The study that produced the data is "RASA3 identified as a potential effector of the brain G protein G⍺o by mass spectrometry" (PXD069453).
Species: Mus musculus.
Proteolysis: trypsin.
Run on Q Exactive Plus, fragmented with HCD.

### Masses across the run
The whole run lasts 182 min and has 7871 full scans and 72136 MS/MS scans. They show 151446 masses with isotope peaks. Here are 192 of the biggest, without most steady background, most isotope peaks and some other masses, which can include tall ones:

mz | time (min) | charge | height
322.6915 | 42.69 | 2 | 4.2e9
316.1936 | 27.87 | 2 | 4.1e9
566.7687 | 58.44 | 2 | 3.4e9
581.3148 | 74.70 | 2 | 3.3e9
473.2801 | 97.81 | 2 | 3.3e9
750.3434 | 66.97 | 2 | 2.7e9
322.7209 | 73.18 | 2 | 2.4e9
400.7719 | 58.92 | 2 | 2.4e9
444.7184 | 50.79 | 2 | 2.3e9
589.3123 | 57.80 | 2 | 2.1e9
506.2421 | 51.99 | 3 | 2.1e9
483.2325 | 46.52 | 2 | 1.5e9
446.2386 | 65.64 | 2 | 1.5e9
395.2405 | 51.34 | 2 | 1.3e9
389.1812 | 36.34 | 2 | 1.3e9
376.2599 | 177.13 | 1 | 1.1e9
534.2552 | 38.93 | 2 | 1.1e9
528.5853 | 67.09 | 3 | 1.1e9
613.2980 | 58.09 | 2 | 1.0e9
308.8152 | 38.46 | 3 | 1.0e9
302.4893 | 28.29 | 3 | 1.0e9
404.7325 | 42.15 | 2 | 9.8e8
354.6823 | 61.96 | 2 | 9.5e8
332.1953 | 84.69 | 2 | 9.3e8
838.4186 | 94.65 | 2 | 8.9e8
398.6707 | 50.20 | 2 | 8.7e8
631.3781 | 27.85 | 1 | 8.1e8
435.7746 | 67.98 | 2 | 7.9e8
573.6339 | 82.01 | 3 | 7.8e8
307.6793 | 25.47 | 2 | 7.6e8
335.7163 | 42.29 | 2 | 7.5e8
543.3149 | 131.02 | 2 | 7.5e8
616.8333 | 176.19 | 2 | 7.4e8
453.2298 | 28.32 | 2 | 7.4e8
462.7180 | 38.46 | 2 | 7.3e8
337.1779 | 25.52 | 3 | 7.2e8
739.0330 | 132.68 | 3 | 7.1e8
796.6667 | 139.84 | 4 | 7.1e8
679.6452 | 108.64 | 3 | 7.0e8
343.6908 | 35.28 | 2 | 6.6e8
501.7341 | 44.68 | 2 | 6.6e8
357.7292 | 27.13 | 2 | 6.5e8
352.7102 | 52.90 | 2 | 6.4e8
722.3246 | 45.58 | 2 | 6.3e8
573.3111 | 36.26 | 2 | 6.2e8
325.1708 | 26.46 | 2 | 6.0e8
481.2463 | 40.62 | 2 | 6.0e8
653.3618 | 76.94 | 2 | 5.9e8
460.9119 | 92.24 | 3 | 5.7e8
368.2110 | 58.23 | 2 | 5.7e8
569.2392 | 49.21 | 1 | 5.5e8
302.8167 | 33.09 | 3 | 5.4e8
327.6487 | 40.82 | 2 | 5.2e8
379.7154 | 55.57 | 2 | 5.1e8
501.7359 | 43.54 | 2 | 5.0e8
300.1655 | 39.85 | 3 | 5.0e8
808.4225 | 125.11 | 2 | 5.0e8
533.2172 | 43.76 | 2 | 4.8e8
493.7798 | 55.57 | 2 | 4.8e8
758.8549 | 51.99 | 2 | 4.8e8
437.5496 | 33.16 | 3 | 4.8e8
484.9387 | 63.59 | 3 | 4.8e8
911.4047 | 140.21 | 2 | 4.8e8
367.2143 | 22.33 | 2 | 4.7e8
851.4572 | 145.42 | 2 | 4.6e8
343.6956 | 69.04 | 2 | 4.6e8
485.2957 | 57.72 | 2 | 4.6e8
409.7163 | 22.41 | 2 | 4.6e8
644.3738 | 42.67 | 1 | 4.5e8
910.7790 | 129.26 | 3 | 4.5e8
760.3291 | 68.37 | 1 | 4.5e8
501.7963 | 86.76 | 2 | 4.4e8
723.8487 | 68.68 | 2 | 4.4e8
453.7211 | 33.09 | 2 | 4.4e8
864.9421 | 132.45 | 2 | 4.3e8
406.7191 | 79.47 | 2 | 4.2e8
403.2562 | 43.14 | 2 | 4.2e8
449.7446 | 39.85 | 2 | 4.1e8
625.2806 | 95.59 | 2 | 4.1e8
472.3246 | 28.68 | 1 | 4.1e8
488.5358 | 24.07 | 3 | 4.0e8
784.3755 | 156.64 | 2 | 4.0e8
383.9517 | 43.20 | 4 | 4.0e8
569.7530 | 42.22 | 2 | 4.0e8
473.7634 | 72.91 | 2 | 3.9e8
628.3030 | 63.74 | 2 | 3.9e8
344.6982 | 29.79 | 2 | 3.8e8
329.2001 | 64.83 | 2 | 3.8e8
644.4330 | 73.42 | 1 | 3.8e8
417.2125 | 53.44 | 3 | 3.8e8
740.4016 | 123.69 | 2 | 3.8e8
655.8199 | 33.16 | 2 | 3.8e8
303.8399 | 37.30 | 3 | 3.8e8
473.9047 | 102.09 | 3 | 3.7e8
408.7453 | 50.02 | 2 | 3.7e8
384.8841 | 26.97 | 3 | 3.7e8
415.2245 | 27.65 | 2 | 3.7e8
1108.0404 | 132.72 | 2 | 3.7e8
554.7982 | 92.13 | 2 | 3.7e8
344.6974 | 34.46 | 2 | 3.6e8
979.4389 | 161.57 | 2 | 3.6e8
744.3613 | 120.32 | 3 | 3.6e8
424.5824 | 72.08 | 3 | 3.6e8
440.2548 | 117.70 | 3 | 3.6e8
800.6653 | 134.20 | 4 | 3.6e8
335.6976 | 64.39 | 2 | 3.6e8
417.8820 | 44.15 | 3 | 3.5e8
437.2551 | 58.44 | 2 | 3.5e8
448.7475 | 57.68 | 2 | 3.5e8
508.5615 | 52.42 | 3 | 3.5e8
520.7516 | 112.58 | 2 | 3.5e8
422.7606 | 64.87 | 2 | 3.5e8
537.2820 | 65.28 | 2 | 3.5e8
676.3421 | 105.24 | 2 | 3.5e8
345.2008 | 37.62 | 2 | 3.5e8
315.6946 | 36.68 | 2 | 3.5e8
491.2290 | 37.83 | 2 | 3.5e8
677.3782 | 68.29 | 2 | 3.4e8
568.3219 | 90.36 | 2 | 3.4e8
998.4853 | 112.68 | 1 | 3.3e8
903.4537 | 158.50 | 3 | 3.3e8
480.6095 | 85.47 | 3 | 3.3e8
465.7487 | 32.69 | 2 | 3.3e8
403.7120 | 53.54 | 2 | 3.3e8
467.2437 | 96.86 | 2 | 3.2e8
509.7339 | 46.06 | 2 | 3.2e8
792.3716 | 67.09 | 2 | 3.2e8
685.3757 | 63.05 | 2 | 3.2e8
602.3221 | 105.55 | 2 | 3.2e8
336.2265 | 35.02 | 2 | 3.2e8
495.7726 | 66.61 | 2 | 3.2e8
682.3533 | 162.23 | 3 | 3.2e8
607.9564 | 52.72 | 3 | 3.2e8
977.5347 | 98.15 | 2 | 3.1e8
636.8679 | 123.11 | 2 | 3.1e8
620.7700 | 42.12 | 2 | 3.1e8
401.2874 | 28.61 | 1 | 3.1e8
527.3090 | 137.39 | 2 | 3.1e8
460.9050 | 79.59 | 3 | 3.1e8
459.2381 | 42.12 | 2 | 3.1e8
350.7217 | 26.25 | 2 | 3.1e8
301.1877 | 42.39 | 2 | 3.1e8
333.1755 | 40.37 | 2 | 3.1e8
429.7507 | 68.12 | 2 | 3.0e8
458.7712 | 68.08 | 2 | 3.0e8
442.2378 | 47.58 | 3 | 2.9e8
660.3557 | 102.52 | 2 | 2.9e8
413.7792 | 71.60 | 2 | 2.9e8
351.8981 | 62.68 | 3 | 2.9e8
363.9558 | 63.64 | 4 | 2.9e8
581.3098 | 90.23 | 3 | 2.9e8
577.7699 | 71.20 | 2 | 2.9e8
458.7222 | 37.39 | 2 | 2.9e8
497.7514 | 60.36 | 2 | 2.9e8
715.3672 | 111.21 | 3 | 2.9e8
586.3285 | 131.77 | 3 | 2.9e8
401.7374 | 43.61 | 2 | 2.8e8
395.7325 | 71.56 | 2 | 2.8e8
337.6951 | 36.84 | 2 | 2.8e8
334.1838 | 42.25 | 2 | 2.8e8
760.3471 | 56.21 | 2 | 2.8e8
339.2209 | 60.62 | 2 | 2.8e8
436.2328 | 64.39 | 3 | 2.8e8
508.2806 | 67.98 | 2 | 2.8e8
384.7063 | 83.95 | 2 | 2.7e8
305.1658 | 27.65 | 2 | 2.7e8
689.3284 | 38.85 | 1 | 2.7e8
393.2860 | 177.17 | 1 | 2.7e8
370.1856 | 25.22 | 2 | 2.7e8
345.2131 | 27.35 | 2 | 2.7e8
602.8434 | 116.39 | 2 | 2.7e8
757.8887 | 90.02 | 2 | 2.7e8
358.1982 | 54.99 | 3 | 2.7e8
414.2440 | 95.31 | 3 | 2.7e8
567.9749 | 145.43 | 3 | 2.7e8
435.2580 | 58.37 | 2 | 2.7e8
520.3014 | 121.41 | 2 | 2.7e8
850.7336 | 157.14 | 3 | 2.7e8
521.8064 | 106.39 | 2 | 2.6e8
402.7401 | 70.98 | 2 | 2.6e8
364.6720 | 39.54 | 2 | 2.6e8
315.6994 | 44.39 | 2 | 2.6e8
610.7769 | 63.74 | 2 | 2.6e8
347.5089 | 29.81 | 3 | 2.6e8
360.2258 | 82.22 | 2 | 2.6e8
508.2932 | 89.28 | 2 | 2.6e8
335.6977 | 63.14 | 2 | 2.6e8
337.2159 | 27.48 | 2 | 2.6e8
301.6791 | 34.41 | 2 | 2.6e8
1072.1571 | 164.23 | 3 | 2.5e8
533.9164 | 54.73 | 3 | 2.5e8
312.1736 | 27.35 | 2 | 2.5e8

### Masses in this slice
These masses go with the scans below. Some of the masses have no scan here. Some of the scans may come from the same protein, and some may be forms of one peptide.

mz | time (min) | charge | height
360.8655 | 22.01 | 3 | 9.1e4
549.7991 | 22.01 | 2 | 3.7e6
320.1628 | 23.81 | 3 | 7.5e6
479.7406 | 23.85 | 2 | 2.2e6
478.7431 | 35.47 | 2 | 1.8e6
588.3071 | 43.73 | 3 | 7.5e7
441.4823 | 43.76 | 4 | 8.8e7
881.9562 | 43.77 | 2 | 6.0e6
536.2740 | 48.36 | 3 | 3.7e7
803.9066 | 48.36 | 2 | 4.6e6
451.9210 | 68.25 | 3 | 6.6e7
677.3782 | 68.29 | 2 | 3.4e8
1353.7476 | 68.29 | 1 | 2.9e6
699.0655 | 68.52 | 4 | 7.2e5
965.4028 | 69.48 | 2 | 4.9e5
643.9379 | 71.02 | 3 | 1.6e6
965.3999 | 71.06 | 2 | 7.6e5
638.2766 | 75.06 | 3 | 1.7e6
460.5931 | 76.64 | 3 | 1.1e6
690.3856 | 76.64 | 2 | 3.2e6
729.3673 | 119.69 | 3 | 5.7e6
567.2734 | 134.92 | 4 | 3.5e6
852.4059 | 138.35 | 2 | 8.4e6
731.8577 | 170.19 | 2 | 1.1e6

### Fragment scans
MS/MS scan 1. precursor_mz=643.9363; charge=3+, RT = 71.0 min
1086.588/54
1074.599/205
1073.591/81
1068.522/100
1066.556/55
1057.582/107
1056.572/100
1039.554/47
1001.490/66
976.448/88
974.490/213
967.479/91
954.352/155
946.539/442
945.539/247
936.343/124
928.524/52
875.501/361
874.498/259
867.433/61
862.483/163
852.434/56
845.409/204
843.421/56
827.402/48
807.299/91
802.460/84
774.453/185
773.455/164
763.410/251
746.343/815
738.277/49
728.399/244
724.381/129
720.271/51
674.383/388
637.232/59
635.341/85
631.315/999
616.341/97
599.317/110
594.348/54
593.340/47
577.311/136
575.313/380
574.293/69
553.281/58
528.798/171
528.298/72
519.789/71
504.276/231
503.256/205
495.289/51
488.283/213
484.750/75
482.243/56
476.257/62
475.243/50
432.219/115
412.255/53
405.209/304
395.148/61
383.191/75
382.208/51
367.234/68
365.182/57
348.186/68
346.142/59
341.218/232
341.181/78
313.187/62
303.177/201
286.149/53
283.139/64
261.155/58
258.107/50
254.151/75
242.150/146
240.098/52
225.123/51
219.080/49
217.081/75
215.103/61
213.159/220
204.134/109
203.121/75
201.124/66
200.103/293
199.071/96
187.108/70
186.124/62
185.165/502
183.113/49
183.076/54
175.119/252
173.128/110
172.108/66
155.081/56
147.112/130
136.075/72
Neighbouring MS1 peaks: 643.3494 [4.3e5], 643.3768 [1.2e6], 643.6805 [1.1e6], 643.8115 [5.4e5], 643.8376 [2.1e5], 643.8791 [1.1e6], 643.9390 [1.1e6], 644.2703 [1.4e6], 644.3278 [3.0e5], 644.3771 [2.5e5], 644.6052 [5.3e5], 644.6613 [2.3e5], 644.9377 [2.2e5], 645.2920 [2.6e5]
Plausible peptides: {"M[Oxidation]AGTMETSEMVN[Deamidated]GAAEQR": "fair", "MAGTM[Oxidation]ETSEMVN[Deamidated]GAAEQR": "speculative"}
These differ only in where the modification sits.
Source protein: Spectrin beta chain, non-erythrocytic 1 (Sptbn1, Q62261)
Marked peaks under the best match: y1 at 175.119, y2 at 303.177, y3 at 432.219, y4 at 503.256, y5 at 574.293, y6 at 631.315, y7 at 746.343, y8 at 845.409, y9 at 976.448, b2 at 219.080, b6 at 637.232, b7 at 738.277, b9 at 954.352, y2-17 at 286.149, y8-18 at 827.402, b2-64 at 155.081, b7-18 at 720.271, b8-18 at 807.299, b9-18 at 936.343, int(GAA) at 200.103, int(MVN[Deamidated]) at 346.142

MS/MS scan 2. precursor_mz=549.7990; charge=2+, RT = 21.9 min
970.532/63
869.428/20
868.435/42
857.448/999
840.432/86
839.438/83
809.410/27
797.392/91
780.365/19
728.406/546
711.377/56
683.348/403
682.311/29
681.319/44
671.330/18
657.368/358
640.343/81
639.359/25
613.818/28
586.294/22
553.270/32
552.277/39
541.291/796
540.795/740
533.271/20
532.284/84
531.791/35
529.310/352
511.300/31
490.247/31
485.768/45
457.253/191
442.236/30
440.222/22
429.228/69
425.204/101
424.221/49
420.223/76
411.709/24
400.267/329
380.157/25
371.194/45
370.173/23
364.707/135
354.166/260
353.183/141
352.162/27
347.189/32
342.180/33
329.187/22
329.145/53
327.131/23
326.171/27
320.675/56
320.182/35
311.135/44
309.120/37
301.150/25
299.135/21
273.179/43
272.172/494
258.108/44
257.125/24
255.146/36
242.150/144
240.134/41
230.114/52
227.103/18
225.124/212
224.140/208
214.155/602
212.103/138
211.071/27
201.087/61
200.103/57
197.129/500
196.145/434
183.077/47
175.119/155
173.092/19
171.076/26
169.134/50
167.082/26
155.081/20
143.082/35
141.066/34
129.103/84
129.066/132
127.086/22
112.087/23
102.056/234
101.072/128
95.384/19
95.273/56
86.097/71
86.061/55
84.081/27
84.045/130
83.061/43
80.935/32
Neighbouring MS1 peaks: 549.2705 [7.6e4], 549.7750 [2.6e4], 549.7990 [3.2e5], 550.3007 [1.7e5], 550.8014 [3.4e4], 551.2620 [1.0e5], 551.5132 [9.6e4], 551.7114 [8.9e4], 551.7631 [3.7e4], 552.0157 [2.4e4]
Plausible peptides: {"QIEAQEKPR": "firm"}
Source protein: Spectrin beta chain, non-erythrocytic 1 (Sptbn1, Q62261)
Marked peaks: y1 at 175.119, y2 at 272.172, y3 at 400.267, y4 at 529.310, y5 at 657.368, y5^2+ at 329.187, y6 at 728.406, y6^2+ at 364.707, y7 at 857.448, y7^2+ at 429.228, y8 at 970.532, y8^2+ at 485.768, b2 at 242.150, b3 at 371.194, y2-17 at 255.146, y4-18 at 511.300, y5-18 at 639.359, y5-17 at 640.343, y5-18^2+ at 320.182, y5-17^2+ at 320.675, y6-17 at 711.377, y7-18 at 839.438, y7-18^2+ at 420.223, b2-18 at 224.140, b2-17 at 225.124, b3-18 at 353.183, b3-17 at 354.166, b4-18 at 424.221, b4-17 at 425.204, b5-18 at 552.277, b6-18 at 681.319, b6-17 at 682.311, b7-18 at 809.410, a1 at 101.072, a2 at 214.155, precursor-18^2+ at 540.795, precursor-17^2+ at 541.291, int(EA-28) at 173.092, int(EA-18) at 183.077, int(AQ) at 200.103, int(EA) at 201.087, int(QE-28) at 230.114, int(QE) at 258.108, int(EAQ-18) at 311.135, int(EAQ) at 329.145, immonium E-18 at 84.045, immonium K-17 at 84.081, immonium L/I at 86.097, immonium E at 102.056, immonium R-17 at 112.087

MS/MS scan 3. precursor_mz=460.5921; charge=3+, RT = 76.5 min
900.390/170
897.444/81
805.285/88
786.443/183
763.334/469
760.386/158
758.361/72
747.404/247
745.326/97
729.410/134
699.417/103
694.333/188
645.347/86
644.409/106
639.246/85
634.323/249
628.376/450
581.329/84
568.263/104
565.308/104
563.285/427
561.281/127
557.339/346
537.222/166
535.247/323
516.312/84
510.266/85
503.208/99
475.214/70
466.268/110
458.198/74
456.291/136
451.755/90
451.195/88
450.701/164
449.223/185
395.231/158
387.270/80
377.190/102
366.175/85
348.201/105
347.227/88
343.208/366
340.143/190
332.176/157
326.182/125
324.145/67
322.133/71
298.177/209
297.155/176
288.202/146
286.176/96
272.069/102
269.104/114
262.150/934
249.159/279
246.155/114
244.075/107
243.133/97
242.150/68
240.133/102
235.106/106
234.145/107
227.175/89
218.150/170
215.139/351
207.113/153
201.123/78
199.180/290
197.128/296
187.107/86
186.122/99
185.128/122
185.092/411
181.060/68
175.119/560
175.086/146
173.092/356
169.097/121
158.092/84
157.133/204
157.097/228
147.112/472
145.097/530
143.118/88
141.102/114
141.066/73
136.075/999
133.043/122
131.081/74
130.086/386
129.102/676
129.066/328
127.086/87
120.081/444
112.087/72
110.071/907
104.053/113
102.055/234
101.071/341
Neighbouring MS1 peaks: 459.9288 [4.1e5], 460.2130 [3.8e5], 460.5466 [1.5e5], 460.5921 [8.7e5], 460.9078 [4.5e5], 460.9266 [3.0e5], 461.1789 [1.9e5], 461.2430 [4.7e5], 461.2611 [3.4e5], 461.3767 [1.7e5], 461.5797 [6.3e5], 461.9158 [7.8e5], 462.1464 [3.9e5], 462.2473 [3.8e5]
Plausible peptides: {"[Delta:H(2)C(2)]-SALPAQSAATLPAR": "good"}
Source protein: Spectrin beta chain, non-erythrocytic 1 (Sptbn1, Q62261)
Marked peaks: y1 at 175.119, y2 at 246.155, y3 at 343.208, y4 at 456.291, y5 at 557.339, y6 at 628.376, y7 at 699.417, y8 at 786.443, b2 at 185.092, b3 at 298.177, b4 at 395.231, b5 at 466.268, y1-17 at 158.092, y3-17 at 326.182, a2 at 157.097, immonium Q at 101.071, immonium R-17 at 112.087

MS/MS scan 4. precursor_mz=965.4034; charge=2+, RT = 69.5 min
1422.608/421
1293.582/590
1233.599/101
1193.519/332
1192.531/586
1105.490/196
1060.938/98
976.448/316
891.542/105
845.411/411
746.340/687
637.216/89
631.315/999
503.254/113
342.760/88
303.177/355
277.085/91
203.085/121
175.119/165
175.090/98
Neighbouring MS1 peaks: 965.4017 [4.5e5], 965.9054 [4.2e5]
Plausible peptides: {"MAGTM[Oxidation]ETSEMVN[Deamidated]GAAEQR": "good"}
Source protein: Spectrin beta chain, non-erythrocytic 1 (Sptbn1, Q62261)
Marked peaks: y1 at 175.119, y2 at 303.177, y4 at 503.254, y6 at 631.315, y7 at 746.340, y8 at 845.411, y9 at 976.448, y10 at 1105.490, y11 at 1192.531, y12 at 1293.582, y13 at 1422.608, b2 at 203.085, a2 at 175.090, int(M[Oxidation]E) at 277.085

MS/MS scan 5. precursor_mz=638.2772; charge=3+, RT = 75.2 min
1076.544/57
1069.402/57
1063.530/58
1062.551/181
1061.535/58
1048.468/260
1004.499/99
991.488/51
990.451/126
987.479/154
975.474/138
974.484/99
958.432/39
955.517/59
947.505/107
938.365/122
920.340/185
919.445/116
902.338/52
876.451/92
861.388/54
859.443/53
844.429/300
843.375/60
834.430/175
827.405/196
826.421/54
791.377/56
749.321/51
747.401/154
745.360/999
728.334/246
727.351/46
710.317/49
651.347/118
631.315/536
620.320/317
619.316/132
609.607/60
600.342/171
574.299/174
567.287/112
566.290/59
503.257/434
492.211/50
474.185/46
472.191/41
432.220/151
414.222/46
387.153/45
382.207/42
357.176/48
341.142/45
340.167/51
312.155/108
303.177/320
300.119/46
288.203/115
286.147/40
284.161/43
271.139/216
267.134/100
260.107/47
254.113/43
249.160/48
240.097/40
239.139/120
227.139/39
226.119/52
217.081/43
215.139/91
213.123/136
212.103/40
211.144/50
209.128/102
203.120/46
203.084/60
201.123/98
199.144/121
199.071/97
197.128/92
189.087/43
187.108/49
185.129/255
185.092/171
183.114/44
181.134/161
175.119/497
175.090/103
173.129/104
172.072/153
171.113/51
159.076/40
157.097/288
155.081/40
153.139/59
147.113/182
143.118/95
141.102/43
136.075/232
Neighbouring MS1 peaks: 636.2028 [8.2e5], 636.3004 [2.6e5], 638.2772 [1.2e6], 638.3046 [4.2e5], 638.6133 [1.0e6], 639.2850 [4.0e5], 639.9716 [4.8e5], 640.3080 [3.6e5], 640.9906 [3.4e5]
Against scan 4, the neutral mass is about 16.98 Da lighter. Shared peaks include that scan's b2, y1, y2, y4 and y6.
Plausible peptides: {"MAGTMETSEMVNGAAEQR": "firm"}
Source protein: Spectrin beta chain, non-erythrocytic 1 (Sptbn1, Q62261)
Marked peaks: y1 at 175.119, y2 at 303.177, y3 at 432.220, y4 at 503.257, y5 at 574.299, y6 at 631.315, y7 at 745.360, y8 at 844.429, y9 at 975.474, b2 at 203.084, b3 at 260.107, b9 at 938.365, b10 at 1069.402, y2-17 at 286.147, y7-18 at 727.351, y7-17 at 728.334, y8-18 at 826.421, y8-17 at 827.405, y9-17 at 958.432, b5-18 at 474.185, b9-18 at 920.340, a2 at 175.090, int(VNG) at 271.139

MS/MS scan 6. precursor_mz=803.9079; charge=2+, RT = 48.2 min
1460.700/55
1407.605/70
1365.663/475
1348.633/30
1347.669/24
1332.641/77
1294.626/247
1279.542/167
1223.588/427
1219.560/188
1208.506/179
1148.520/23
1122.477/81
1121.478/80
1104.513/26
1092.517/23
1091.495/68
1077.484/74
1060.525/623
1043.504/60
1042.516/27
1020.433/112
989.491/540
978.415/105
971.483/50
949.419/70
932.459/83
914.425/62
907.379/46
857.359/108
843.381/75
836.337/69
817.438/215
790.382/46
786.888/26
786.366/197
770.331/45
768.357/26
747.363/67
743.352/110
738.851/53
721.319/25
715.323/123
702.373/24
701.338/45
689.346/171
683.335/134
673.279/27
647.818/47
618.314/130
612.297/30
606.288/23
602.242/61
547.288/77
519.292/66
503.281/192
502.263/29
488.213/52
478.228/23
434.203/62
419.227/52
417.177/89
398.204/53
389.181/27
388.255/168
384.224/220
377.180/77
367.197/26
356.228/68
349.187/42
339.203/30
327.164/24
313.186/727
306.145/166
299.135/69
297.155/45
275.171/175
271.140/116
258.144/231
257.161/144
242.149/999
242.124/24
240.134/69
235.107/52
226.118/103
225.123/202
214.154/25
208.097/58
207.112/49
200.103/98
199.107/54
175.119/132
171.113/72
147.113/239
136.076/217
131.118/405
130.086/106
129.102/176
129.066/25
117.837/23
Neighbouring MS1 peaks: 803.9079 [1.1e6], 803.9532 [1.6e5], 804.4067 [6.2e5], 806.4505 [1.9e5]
Plausible peptides: {"LQAAYAGDKADDIQK": "firm"}
Source protein: Spectrin beta chain, non-erythrocytic 1 (Sptbn1, Q62261)
Marked peaks: y1 at 147.113, y2 at 275.171, y3 at 388.255, y4 at 503.281, y6 at 689.346, y7 at 817.438, y8 at 932.459, y10 at 1060.525, y11 at 1223.588, y11^2+ at 612.297, y12 at 1294.626, y12^2+ at 647.818, y13 at 1365.663, y13^2+ at 683.335, y14^2+ at 747.363, b2 at 242.149, b3 at 313.186, b4 at 384.224, b5 at 547.288, b12 at 1219.560, b13 at 1332.641, b14 at 1460.700, y1-18 at 129.102, y1-17 at 130.086, y2-18 at 257.161, y2-17 at 258.144, y10-18 at 1042.516, y10-17 at 1043.504, y13-17 at 1348.633, y14-17^2+ at 738.851, b2-17 at 225.123, b4-17 at 367.197, a2 at 214.154, a4 at 356.228, a5 at 519.292, int(AG) at 129.066, int(QA) at 200.103, int(AY-28) at 207.112, int(AY) at 235.107, int(QAA) at 271.140, int(AAY) at 306.145, int(AAYA) at 377.180, int(QAAY) at 434.203, immonium Y at 136.076

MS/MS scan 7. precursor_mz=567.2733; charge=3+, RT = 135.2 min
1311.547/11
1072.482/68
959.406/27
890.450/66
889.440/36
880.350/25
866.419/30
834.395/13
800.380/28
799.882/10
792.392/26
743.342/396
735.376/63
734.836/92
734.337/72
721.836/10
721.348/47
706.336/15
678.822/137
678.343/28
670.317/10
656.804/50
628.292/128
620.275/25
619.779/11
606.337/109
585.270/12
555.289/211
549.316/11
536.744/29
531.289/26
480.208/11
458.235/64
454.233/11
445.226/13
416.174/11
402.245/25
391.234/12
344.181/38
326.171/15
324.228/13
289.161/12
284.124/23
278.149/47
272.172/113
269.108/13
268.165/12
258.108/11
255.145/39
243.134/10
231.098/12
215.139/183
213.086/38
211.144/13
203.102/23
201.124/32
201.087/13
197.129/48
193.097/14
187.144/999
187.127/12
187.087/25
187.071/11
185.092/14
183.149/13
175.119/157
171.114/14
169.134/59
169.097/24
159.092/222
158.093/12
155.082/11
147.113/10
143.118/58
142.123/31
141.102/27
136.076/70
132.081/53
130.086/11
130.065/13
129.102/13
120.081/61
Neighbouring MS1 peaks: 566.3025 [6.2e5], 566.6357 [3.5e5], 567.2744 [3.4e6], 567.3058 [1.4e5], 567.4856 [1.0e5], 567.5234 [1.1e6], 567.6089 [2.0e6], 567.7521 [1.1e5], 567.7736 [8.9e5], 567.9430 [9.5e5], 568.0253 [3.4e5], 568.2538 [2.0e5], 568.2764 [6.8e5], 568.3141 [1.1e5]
Plausible peptides: unassigned

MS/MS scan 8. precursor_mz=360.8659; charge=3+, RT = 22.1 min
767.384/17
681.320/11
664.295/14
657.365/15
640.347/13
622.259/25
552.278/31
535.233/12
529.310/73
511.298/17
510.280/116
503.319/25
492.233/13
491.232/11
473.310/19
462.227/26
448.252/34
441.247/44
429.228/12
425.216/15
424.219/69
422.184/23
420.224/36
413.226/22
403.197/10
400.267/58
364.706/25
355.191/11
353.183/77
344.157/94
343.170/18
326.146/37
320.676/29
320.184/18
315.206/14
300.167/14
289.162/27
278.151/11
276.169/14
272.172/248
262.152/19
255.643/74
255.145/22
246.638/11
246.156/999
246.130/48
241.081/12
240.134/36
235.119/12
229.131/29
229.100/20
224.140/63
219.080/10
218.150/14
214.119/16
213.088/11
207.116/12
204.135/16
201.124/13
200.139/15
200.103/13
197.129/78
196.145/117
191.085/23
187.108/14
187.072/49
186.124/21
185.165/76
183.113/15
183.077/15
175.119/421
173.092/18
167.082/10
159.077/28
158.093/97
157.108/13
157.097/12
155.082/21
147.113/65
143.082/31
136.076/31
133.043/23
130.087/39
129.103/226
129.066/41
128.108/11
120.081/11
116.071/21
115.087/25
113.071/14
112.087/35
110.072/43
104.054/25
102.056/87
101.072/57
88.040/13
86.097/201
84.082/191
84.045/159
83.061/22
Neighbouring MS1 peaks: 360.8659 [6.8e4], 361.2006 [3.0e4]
Compared with scan 2, the neutral mass is about 18.01 Da lighter. Shared peaks include scan 2's y1, y2, y3, y4, y5 and y6^2+. Moved by the same mass, divided by the ion's charge: that scan's b3 to 353.183, y7^2+ to 420.224.
Plausible peptides: {"QIE[Dehydrated]AQEKPR": "fair"}
Source protein: Spectrin beta chain, non-erythrocytic 1 (Sptbn1, Q62261), if the peptide is right
Marked peaks: y1 at 175.119, y2 at 272.172, y3 at 400.267, y4 at 529.310, y5 at 657.365, y6^2+ at 364.706, y7^2+ at 420.224, b3 at 353.183, b4 at 424.219, b5 at 552.278, b6 at 681.320, y1-18 at 157.108, y1-17 at 158.093, y2-17 at 255.145, y4-18 at 511.298, y5-17 at 640.347, y5-18^2+ at 320.184, y5-17^2+ at 320.676, b2-18 at 224.140, b6-17 at 664.295, a1 at 101.072, precursor-17^3+ at 355.191, immonium E-18 at 84.045, immonium K-17 at 84.082, immonium L/I at 86.097, immonium E at 102.056, immonium R-17 at 112.087

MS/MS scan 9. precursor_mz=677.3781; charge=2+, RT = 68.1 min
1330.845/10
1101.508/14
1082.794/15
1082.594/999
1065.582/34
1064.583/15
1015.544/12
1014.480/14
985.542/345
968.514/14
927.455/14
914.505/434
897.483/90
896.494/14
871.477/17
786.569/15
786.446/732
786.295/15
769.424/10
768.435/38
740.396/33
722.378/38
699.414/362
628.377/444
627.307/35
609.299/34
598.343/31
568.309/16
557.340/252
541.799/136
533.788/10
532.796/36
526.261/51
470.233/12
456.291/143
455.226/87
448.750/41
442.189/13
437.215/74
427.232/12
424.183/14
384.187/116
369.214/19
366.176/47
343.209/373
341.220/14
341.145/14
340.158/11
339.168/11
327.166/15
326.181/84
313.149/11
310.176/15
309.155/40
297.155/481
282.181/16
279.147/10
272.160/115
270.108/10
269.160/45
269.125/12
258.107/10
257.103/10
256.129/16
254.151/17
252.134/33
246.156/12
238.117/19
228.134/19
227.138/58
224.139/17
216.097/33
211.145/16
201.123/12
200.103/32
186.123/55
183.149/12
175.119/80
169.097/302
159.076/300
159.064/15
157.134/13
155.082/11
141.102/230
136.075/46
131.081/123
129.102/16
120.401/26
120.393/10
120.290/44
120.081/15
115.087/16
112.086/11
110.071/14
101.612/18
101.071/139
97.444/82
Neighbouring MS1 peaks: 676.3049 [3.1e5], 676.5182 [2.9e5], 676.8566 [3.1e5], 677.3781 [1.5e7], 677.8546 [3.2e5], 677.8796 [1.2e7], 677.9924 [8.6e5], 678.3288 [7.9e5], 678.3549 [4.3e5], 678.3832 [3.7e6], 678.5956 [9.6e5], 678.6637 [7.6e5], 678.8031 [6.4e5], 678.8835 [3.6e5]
Compared with scan 3, this peptide measures about 26.01 Da lighter. Recurring here: that scan's y1, y2, y3, y4, y5, y6, y7 and y8. Moved by the same mass: that scan's b2 to 159.076, b3 to 272.160, b4 to 369.214.
Plausible peptides: {"SALPAQSAATLPAR": "firm"}
Source protein: Spectrin beta chain, non-erythrocytic 1 (Sptbn1, Q62261)
Marked peaks: y1 at 175.119, y2 at 246.156, y3 at 343.209, y4 at 456.291, y5 at 557.340, y6 at 628.377, y7 at 699.414, y8 at 786.446, y9 at 914.505, y10 at 985.542, y11 at 1082.594, y11^2+ at 541.799, y12^2+ at 598.343, b2 at 159.076, b3 at 272.160, b4 at 369.214, b6 at 568.309, y3-17 at 326.181, y8-18 at 768.435, y8-17 at 769.424, y9-18 at 896.494, y9-17 at 897.483, y9-18^2+ at 448.750, y10-17 at 968.514, y11-18 at 1064.583, y11-18^2+ at 532.796, b3-18 at 254.151, a2 at 131.081, a4 at 341.220, int(PA-28) at 141.102, int(PA) at 169.097, int(LP-28) at 183.149, int(AQ) at 200.103, int(LP) at 211.145, int(QS) at 216.097, int(ALP) at 282.181, int(PAQ) at 297.155, int(PAQS) at 384.187, int(PAQSA) at 455.226, int(PAQSAA) at 526.261, immonium Q at 101.071, immonium R-17 at 112.086

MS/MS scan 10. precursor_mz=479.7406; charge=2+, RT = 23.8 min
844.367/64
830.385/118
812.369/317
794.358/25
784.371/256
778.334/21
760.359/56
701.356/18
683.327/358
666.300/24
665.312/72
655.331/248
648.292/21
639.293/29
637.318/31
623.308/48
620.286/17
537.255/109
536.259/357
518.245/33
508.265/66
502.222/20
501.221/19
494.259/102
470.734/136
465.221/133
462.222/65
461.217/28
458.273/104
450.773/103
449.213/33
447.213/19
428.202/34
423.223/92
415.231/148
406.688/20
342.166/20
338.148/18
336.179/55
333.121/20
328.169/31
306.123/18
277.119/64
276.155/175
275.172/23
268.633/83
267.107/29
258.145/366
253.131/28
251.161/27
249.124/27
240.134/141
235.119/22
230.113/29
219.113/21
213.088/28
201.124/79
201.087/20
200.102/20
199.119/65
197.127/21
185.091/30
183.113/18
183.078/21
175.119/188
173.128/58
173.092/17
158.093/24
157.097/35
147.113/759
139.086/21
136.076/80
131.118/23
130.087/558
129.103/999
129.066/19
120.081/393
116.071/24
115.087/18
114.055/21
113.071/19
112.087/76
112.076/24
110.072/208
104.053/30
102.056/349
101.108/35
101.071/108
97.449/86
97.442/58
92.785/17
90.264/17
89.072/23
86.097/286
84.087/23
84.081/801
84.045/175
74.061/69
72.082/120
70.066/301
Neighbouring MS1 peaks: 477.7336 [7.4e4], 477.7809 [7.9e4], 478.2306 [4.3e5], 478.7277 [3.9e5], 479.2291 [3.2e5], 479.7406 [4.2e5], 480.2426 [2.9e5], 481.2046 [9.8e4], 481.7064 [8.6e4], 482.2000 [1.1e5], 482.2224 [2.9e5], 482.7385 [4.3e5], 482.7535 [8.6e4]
Plausible peptides: {"[Acetyl]-RHEAFEK": "good"}
Source protein: Spectrin beta chain, non-erythrocytic 1 (Sptbn1, Q62261) (or a close relative)
Marked peaks: y1 at 147.113, y2 at 276.155, y3 at 423.223, y4 at 494.259, y5 at 623.308, y6 at 760.359, b1 at 199.119, b2 at 336.179, b3 at 465.221, b4 at 536.259, b4^2+ at 268.633, b5 at 683.327, b5^2+ at 342.166, b6 at 812.369, b6^2+ at 406.688, y1-18 at 129.103, y1-17 at 130.087, y2-18 at 258.145, b3-18 at 447.213, b4-18 at 518.245, b5-18 at 665.312, b5-17 at 666.300, b6-18 at 794.358, a4 at 508.265, a5 at 655.331, a6 at 784.371, precursor-18^2+ at 470.734, int(EA-28) at 173.092, int(EA-18) at 183.078, int(EA) at 201.087, int(AF) at 219.113, int(FE-28) at 249.124, int(HE) at 267.107, int(FE) at 277.119, int(HEA) at 338.148, immonium E-18 at 84.045, immonium K-17 at 84.081, immonium K at 101.108, immonium E at 102.056, immonium H at 110.072, immonium R-17 at 112.087, immonium F at 120.081

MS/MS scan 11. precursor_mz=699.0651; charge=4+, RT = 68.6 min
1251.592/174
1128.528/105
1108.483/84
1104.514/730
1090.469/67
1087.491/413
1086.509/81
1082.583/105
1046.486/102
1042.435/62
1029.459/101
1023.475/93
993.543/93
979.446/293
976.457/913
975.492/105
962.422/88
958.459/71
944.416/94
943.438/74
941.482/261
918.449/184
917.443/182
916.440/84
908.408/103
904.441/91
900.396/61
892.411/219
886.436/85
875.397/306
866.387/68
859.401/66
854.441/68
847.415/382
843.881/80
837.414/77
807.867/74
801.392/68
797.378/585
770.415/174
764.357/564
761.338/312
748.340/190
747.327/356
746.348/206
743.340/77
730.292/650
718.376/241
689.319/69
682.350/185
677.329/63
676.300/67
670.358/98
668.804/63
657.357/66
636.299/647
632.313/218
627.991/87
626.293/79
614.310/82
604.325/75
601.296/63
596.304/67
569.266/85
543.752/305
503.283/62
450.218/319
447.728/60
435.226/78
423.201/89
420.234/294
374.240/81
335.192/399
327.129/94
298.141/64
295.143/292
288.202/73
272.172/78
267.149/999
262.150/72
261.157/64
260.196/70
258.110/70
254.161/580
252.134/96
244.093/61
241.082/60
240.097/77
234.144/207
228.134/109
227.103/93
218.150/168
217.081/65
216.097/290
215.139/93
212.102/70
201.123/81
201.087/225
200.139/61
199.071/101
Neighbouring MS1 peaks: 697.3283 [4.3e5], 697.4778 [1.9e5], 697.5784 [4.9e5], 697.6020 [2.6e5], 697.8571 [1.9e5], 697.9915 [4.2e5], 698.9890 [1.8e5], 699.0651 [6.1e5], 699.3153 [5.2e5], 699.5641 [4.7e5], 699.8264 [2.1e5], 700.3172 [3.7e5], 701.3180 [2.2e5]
Plausible peptides: {"RPPS[Phospho]PDPNTKVSEEAESQQWDTSK": "good"}
Source protein: Spectrin beta chain, non-erythrocytic 1 (Sptbn1, Q62261)
Marked peaks: y2 at 234.144, y3 at 335.192, y4 at 450.218, y5 at 636.299, y6 at 764.357, y7 at 892.411, y8 at 979.446, y9 at 1108.483, b2 at 254.161, b6 at 730.292, b9 at 1042.435, b13^2+ at 743.340, b14^2+ at 807.867, y6-18 at 746.348, y6-17 at 747.327, y8-17 at 962.422, y9-18 at 1090.469, y18-18^2+ at 1023.475, b4-98 at 420.234, b6-98 at 632.313, b11-18 at 1251.592, b11-18^2+ at 626.293, int(DPN) at 327.129

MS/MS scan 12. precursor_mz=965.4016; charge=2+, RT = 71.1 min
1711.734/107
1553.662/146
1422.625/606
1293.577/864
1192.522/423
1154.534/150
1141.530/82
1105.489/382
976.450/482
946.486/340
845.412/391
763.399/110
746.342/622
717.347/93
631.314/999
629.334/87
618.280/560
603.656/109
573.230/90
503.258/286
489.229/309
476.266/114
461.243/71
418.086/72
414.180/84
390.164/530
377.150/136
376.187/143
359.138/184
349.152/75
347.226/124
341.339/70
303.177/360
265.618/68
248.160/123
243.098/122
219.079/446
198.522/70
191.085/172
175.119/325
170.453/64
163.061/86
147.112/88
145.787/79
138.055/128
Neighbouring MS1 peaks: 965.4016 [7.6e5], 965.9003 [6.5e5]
The same precursor as scan 4, but 2 min later. A modification may sit on another residue here, which would move the fragments between the two sites. Shared peaks include that scan's y6, y7, y8, y9, y10, y11, y12 and y13.
Plausible peptides: {"M[Oxidation]AGTMETSEMVN[Deamidated]GAAEQR": "firm"}
Source protein: Spectrin beta chain, non-erythrocytic 1 (Sptbn1, Q62261)
Marked peaks: y1 at 175.119, y2 at 303.177, y4 at 503.258, y6 at 631.314, y7 at 746.342, y8 at 845.412, y9 at 976.450, y10 at 1105.489, y11 at 1192.522, y12 at 1293.577, y13 at 1422.625, y14 at 1553.662, y16 at 1711.734, b2 at 219.079, b4 at 377.150, b4-18 at 359.138, b6-64 at 573.230, a2 at 191.085, a4 at 349.152

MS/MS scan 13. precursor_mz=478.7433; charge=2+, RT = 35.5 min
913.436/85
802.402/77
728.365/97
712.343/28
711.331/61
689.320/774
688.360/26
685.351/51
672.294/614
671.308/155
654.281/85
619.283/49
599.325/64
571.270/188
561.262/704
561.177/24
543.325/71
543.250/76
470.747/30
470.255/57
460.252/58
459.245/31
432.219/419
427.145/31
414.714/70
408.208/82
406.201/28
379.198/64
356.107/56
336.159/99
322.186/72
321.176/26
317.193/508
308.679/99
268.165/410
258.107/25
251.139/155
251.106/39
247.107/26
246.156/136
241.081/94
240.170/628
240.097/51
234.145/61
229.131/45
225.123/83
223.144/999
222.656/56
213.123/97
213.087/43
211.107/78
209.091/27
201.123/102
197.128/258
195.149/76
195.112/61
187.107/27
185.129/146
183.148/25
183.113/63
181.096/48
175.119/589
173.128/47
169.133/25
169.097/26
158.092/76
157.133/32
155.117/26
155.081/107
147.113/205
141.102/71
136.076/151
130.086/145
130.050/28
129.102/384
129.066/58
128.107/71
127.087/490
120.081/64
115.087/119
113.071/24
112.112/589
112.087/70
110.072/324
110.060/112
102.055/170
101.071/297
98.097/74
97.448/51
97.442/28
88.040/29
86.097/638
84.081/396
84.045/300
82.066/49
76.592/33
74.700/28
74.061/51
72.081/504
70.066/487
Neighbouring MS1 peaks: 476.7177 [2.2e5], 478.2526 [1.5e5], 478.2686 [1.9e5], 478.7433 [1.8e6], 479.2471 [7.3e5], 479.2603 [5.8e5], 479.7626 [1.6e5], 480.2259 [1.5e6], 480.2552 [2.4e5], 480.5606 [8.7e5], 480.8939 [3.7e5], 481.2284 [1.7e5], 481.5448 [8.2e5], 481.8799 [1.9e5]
Plausible peptides: {"[Delta:H(2)C(2)]-QLQEDAAR": "good"}
Source protein: Spectrin beta chain, non-erythrocytic 1 (Sptbn1, Q62261)
Marked peaks: y1 at 175.119, y2 at 246.156, y3 at 317.193, y4 at 432.219, y5 at 561.262, y6 at 689.320, y7 at 802.402, b1 at 155.081, b2 at 268.165, b6 at 711.331, y1-17 at 158.092, y2-17 at 229.131, y5-18 at 543.250, y6-18 at 671.308, y6-17 at 672.294, y6-18^2+ at 336.159, b2-17 at 251.139, b3-17 at 379.198, a1 at 127.087, a2 at 240.170, int(QE-18) at 240.097, int(QE) at 258.107, immonium E-18 at 84.045, immonium L/I at 86.097, immonium D at 88.040, immonium Q at 101.071, immonium E at 102.055, immonium R-17 at 112.087

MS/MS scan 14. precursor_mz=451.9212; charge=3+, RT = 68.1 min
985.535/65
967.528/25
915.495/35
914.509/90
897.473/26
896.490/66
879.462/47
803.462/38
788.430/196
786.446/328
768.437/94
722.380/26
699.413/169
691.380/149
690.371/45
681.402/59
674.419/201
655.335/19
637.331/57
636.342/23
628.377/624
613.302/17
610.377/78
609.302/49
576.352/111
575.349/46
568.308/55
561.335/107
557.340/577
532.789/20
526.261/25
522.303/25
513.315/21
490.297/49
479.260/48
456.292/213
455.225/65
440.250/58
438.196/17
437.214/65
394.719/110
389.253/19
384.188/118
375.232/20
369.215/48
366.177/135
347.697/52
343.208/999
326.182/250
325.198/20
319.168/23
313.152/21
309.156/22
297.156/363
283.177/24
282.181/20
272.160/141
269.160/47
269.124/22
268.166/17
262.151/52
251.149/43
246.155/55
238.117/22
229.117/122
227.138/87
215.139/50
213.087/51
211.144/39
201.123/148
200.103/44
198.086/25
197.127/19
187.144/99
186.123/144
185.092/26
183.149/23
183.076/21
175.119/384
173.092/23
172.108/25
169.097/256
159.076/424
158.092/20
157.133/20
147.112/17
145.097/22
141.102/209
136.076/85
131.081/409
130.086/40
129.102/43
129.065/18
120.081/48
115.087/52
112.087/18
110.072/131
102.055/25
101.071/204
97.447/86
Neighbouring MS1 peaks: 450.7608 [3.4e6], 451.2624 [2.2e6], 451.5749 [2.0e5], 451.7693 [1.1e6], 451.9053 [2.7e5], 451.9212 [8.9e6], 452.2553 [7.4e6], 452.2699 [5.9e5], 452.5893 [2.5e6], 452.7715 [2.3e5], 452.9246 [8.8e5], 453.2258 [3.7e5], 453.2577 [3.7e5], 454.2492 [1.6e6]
The same neutral mass as scan 9, at another charge and at about the same time. Shared peaks include scan 9's y3, y4, y5, y6, y7, y8, y9 and y10.
Plausible peptides: {"SALPAQSAATLPAR": "firm"}
Source protein: Spectrin beta chain, non-erythrocytic 1 (Sptbn1, Q62261)
Marked peaks: y1 at 175.119, y2 at 246.155, y3 at 343.208, y3^2+ at 172.108, y4 at 456.292, y5 at 557.340, y6 at 628.377, y7 at 699.413, y8 at 786.446, y9 at 914.509, y10 at 985.535, b2 at 159.076, b3 at 272.160, b4 at 369.215, b5 at 440.250, b6 at 568.308, b7 at 655.335, y1-17 at 158.092, y3-18 at 325.198, y3-17 at 326.182, y7-18 at 681.402, y8-18 at 768.437, y9-18 at 896.490, y9-17 at 897.473, y10-18 at 967.528, b7-18 at 637.331, a2 at 131.081, int(PA-28) at 141.102, int(AT-28) at 145.097, int(PA) at 169.097, int(AT) at 173.092, int(LP-28) at 183.149, int(TL-28) at 187.144, int(TL-18) at 197.127, int(AQ) at 200.103, int(LP) at 211.144, int(TL) at 215.139, int(ALP) at 282.181, int(PAQ) at 297.156, int(PAQS) at 384.188, int(PAQSA) at 455.225, int(PAQSAA) at 526.261, immonium Q at 101.071, immonium R-17 at 112.087

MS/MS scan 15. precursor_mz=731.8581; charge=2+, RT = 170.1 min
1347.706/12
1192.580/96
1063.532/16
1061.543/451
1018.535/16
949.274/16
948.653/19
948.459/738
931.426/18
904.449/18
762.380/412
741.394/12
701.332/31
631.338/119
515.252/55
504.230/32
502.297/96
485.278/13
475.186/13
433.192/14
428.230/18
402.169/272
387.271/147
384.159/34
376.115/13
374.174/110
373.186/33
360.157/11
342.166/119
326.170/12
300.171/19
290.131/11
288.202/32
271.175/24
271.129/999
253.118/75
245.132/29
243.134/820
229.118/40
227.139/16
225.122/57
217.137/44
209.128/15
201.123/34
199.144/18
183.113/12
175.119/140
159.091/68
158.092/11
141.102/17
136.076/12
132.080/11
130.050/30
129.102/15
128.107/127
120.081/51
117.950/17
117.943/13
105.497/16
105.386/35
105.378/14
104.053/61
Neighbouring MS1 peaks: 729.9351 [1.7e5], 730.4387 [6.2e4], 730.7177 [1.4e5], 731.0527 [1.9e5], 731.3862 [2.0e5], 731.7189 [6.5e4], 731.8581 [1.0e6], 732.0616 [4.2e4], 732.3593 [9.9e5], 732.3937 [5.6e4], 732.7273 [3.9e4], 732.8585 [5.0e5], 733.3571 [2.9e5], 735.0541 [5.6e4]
Plausible peptides: {"[Acetyl]-DLMLWMEDVIR": "fair"}
Source protein: Spectrin beta chain, non-erythrocytic 1 (Sptbn1, Q62261), if the peptide is right
Marked peaks: y1 at 175.119, y2 at 288.202, y3 at 387.271, y4 at 502.297, y5 at 631.338, y6 at 762.380, y7 at 948.459, y8 at 1061.543, y9 at 1192.580, b2 at 271.129, b3 at 402.169, b4 at 515.252, b5 at 701.332, y1-17 at 158.092, y2-17 at 271.175, y7-17 at 931.426, b2-18 at 253.118, b3-18 at 384.159, a1 at 130.050, a2 at 243.134, a3 at 374.174, int(LM-28) at 217.137, int(LM) at 245.132, int(LW) at 300.171, int(MED) at 376.115, int(MEDV) at 475.186, immonium M at 104.053, immonium W at 159.091

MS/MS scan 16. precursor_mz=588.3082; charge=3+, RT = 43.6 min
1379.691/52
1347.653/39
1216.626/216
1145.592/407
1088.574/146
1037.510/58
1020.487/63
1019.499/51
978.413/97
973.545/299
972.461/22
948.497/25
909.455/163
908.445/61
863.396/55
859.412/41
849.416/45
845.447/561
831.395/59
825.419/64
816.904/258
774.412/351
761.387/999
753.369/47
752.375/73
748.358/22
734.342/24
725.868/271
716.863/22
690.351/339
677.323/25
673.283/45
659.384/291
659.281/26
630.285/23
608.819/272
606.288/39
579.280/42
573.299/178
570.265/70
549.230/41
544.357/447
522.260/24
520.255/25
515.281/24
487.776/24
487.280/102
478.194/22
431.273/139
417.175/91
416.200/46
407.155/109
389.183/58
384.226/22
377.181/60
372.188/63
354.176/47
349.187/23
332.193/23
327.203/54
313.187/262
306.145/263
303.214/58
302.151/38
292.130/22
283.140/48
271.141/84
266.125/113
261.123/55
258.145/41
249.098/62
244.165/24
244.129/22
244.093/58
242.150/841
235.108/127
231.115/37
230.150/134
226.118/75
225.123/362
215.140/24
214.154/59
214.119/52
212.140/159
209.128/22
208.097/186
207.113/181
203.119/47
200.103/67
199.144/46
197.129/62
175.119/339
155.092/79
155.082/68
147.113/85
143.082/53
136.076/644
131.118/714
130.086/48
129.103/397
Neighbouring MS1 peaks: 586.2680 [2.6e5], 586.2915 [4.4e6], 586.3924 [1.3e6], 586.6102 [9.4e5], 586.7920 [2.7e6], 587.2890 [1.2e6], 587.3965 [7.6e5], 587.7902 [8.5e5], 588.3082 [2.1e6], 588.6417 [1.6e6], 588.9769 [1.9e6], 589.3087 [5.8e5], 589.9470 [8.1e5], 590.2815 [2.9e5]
Relative to scan 6, this peptide measures about 156.10 Da heavier. Shared peaks include scan 6's b2, b3 and b4. Shifted by that mass: that scan's y1 to 303.214 (y2 here), y2 to 431.273 (y3 here), y3 to 544.357 (y4 here), y4 to 659.384 (y5 here), y6 to 845.447 (y7 here).
Plausible peptides: {"LQAAYAGDKADDIQKR": "firm"}
Source protein: Spectrin beta chain, non-erythrocytic 1 (Sptbn1, Q62261)
Marked peaks: y1 at 175.119, y2 at 303.214, y3 at 431.273, y4 at 544.357, y5 at 659.384, y6 at 774.412, y7 at 845.447, y8 at 973.545, y8^2+ at 487.280, y9 at 1088.574, y10 at 1145.592, y10^2+ at 573.299, y11 at 1216.626, y11^2+ at 608.819, y12 at 1379.691, y12^2+ at 690.351, y13^2+ at 725.868, y14^2+ at 761.387, y15^2+ at 825.419, b2 at 242.150, b3 at 313.187, b4 at 384.226, y13-18^2+ at 716.863, y14-18^2+ at 752.375, y15-17^2+ at 816.904, b2-17 at 225.123, a2 at 214.154, int(AA) at 143.082, int(QA) at 200.103, int(AY-28) at 207.113, int(AY) at 235.108, int(AGD) at 244.093, int(DK) at 244.129, int(QAA) at 271.141, int(YAG) at 292.130, int(AAY) at 306.145, int(AGDK) at 372.188, int(AAYA) at 377.181, int(YAGD) at 407.155, immonium Y at 136.076

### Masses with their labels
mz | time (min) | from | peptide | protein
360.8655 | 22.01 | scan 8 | QIE[Dehydrated]AQEKPR (uncertain) | Sptbn1, if the peptide is right
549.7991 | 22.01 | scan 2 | QIEAQEKPR | Sptbn1
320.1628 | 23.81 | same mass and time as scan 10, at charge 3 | [Acetyl]-RHEAFEK | Sptbn1 (or a close relative)
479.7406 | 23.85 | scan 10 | [Acetyl]-RHEAFEK | Sptbn1 (or a close relative)
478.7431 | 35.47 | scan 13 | [Delta:H(2)C(2)]-QLQEDAAR | Sptbn1
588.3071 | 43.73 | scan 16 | LQAAYAGDKADDIQKR | Sptbn1
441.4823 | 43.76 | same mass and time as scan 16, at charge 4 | LQAAYAGDKADDIQKR | Sptbn1
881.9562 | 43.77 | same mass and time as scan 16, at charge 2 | LQAAYAGDKADDIQKR | Sptbn1
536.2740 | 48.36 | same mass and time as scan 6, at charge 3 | LQAAYAGDKADDIQK | Sptbn1
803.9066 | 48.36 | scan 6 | LQAAYAGDKADDIQK | Sptbn1
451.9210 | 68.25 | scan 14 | SALPAQSAATLPAR | Sptbn1
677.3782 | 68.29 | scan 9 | SALPAQSAATLPAR | Sptbn1
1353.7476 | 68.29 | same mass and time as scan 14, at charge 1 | SALPAQSAATLPAR | Sptbn1
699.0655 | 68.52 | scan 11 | RPPS[Phospho]PDPNTKVSEEAESQQWDTSK | Sptbn1
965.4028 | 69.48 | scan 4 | MAGTM[Oxidation]ETSEMVN[Deamidated]GAAEQR | Sptbn1
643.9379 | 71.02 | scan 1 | M[Oxidation]AGTMETSEMVN[Deamidated]GAAEQR (site uncertain) | Sptbn1
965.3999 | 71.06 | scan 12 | M[Oxidation]AGTMETSEMVN[Deamidated]GAAEQR | Sptbn1
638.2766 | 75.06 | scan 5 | MAGTMETSEMVNGAAEQR | Sptbn1
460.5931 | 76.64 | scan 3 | [Delta:H(2)C(2)]-SALPAQSAATLPAR | Sptbn1
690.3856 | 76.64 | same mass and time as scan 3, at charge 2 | [Delta:H(2)C(2)]-SALPAQSAATLPAR | Sptbn1
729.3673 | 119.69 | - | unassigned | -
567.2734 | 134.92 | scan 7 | unassigned | -
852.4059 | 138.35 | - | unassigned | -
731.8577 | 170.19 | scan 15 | [Acetyl]-DLMLWMEDVIR (uncertain) | Sptbn1, if the peptide is right

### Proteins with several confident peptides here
- Scans 1, 2, 3, 4, 5, 6, 9, 10, 11, 12, 13, 14 and 16: 8 peptides of Spectrin beta chain, non-erythrocytic 1 (Sptbn1, Q62261). These scans cover residues 1862-1885, 1933-1941, 2058-2064, 2099-2122, 2140-2157 and 2177-2190 of its 2363 residues. 1 of the peptides could also come from a close relative. Scans 8 and 15 may belong here too.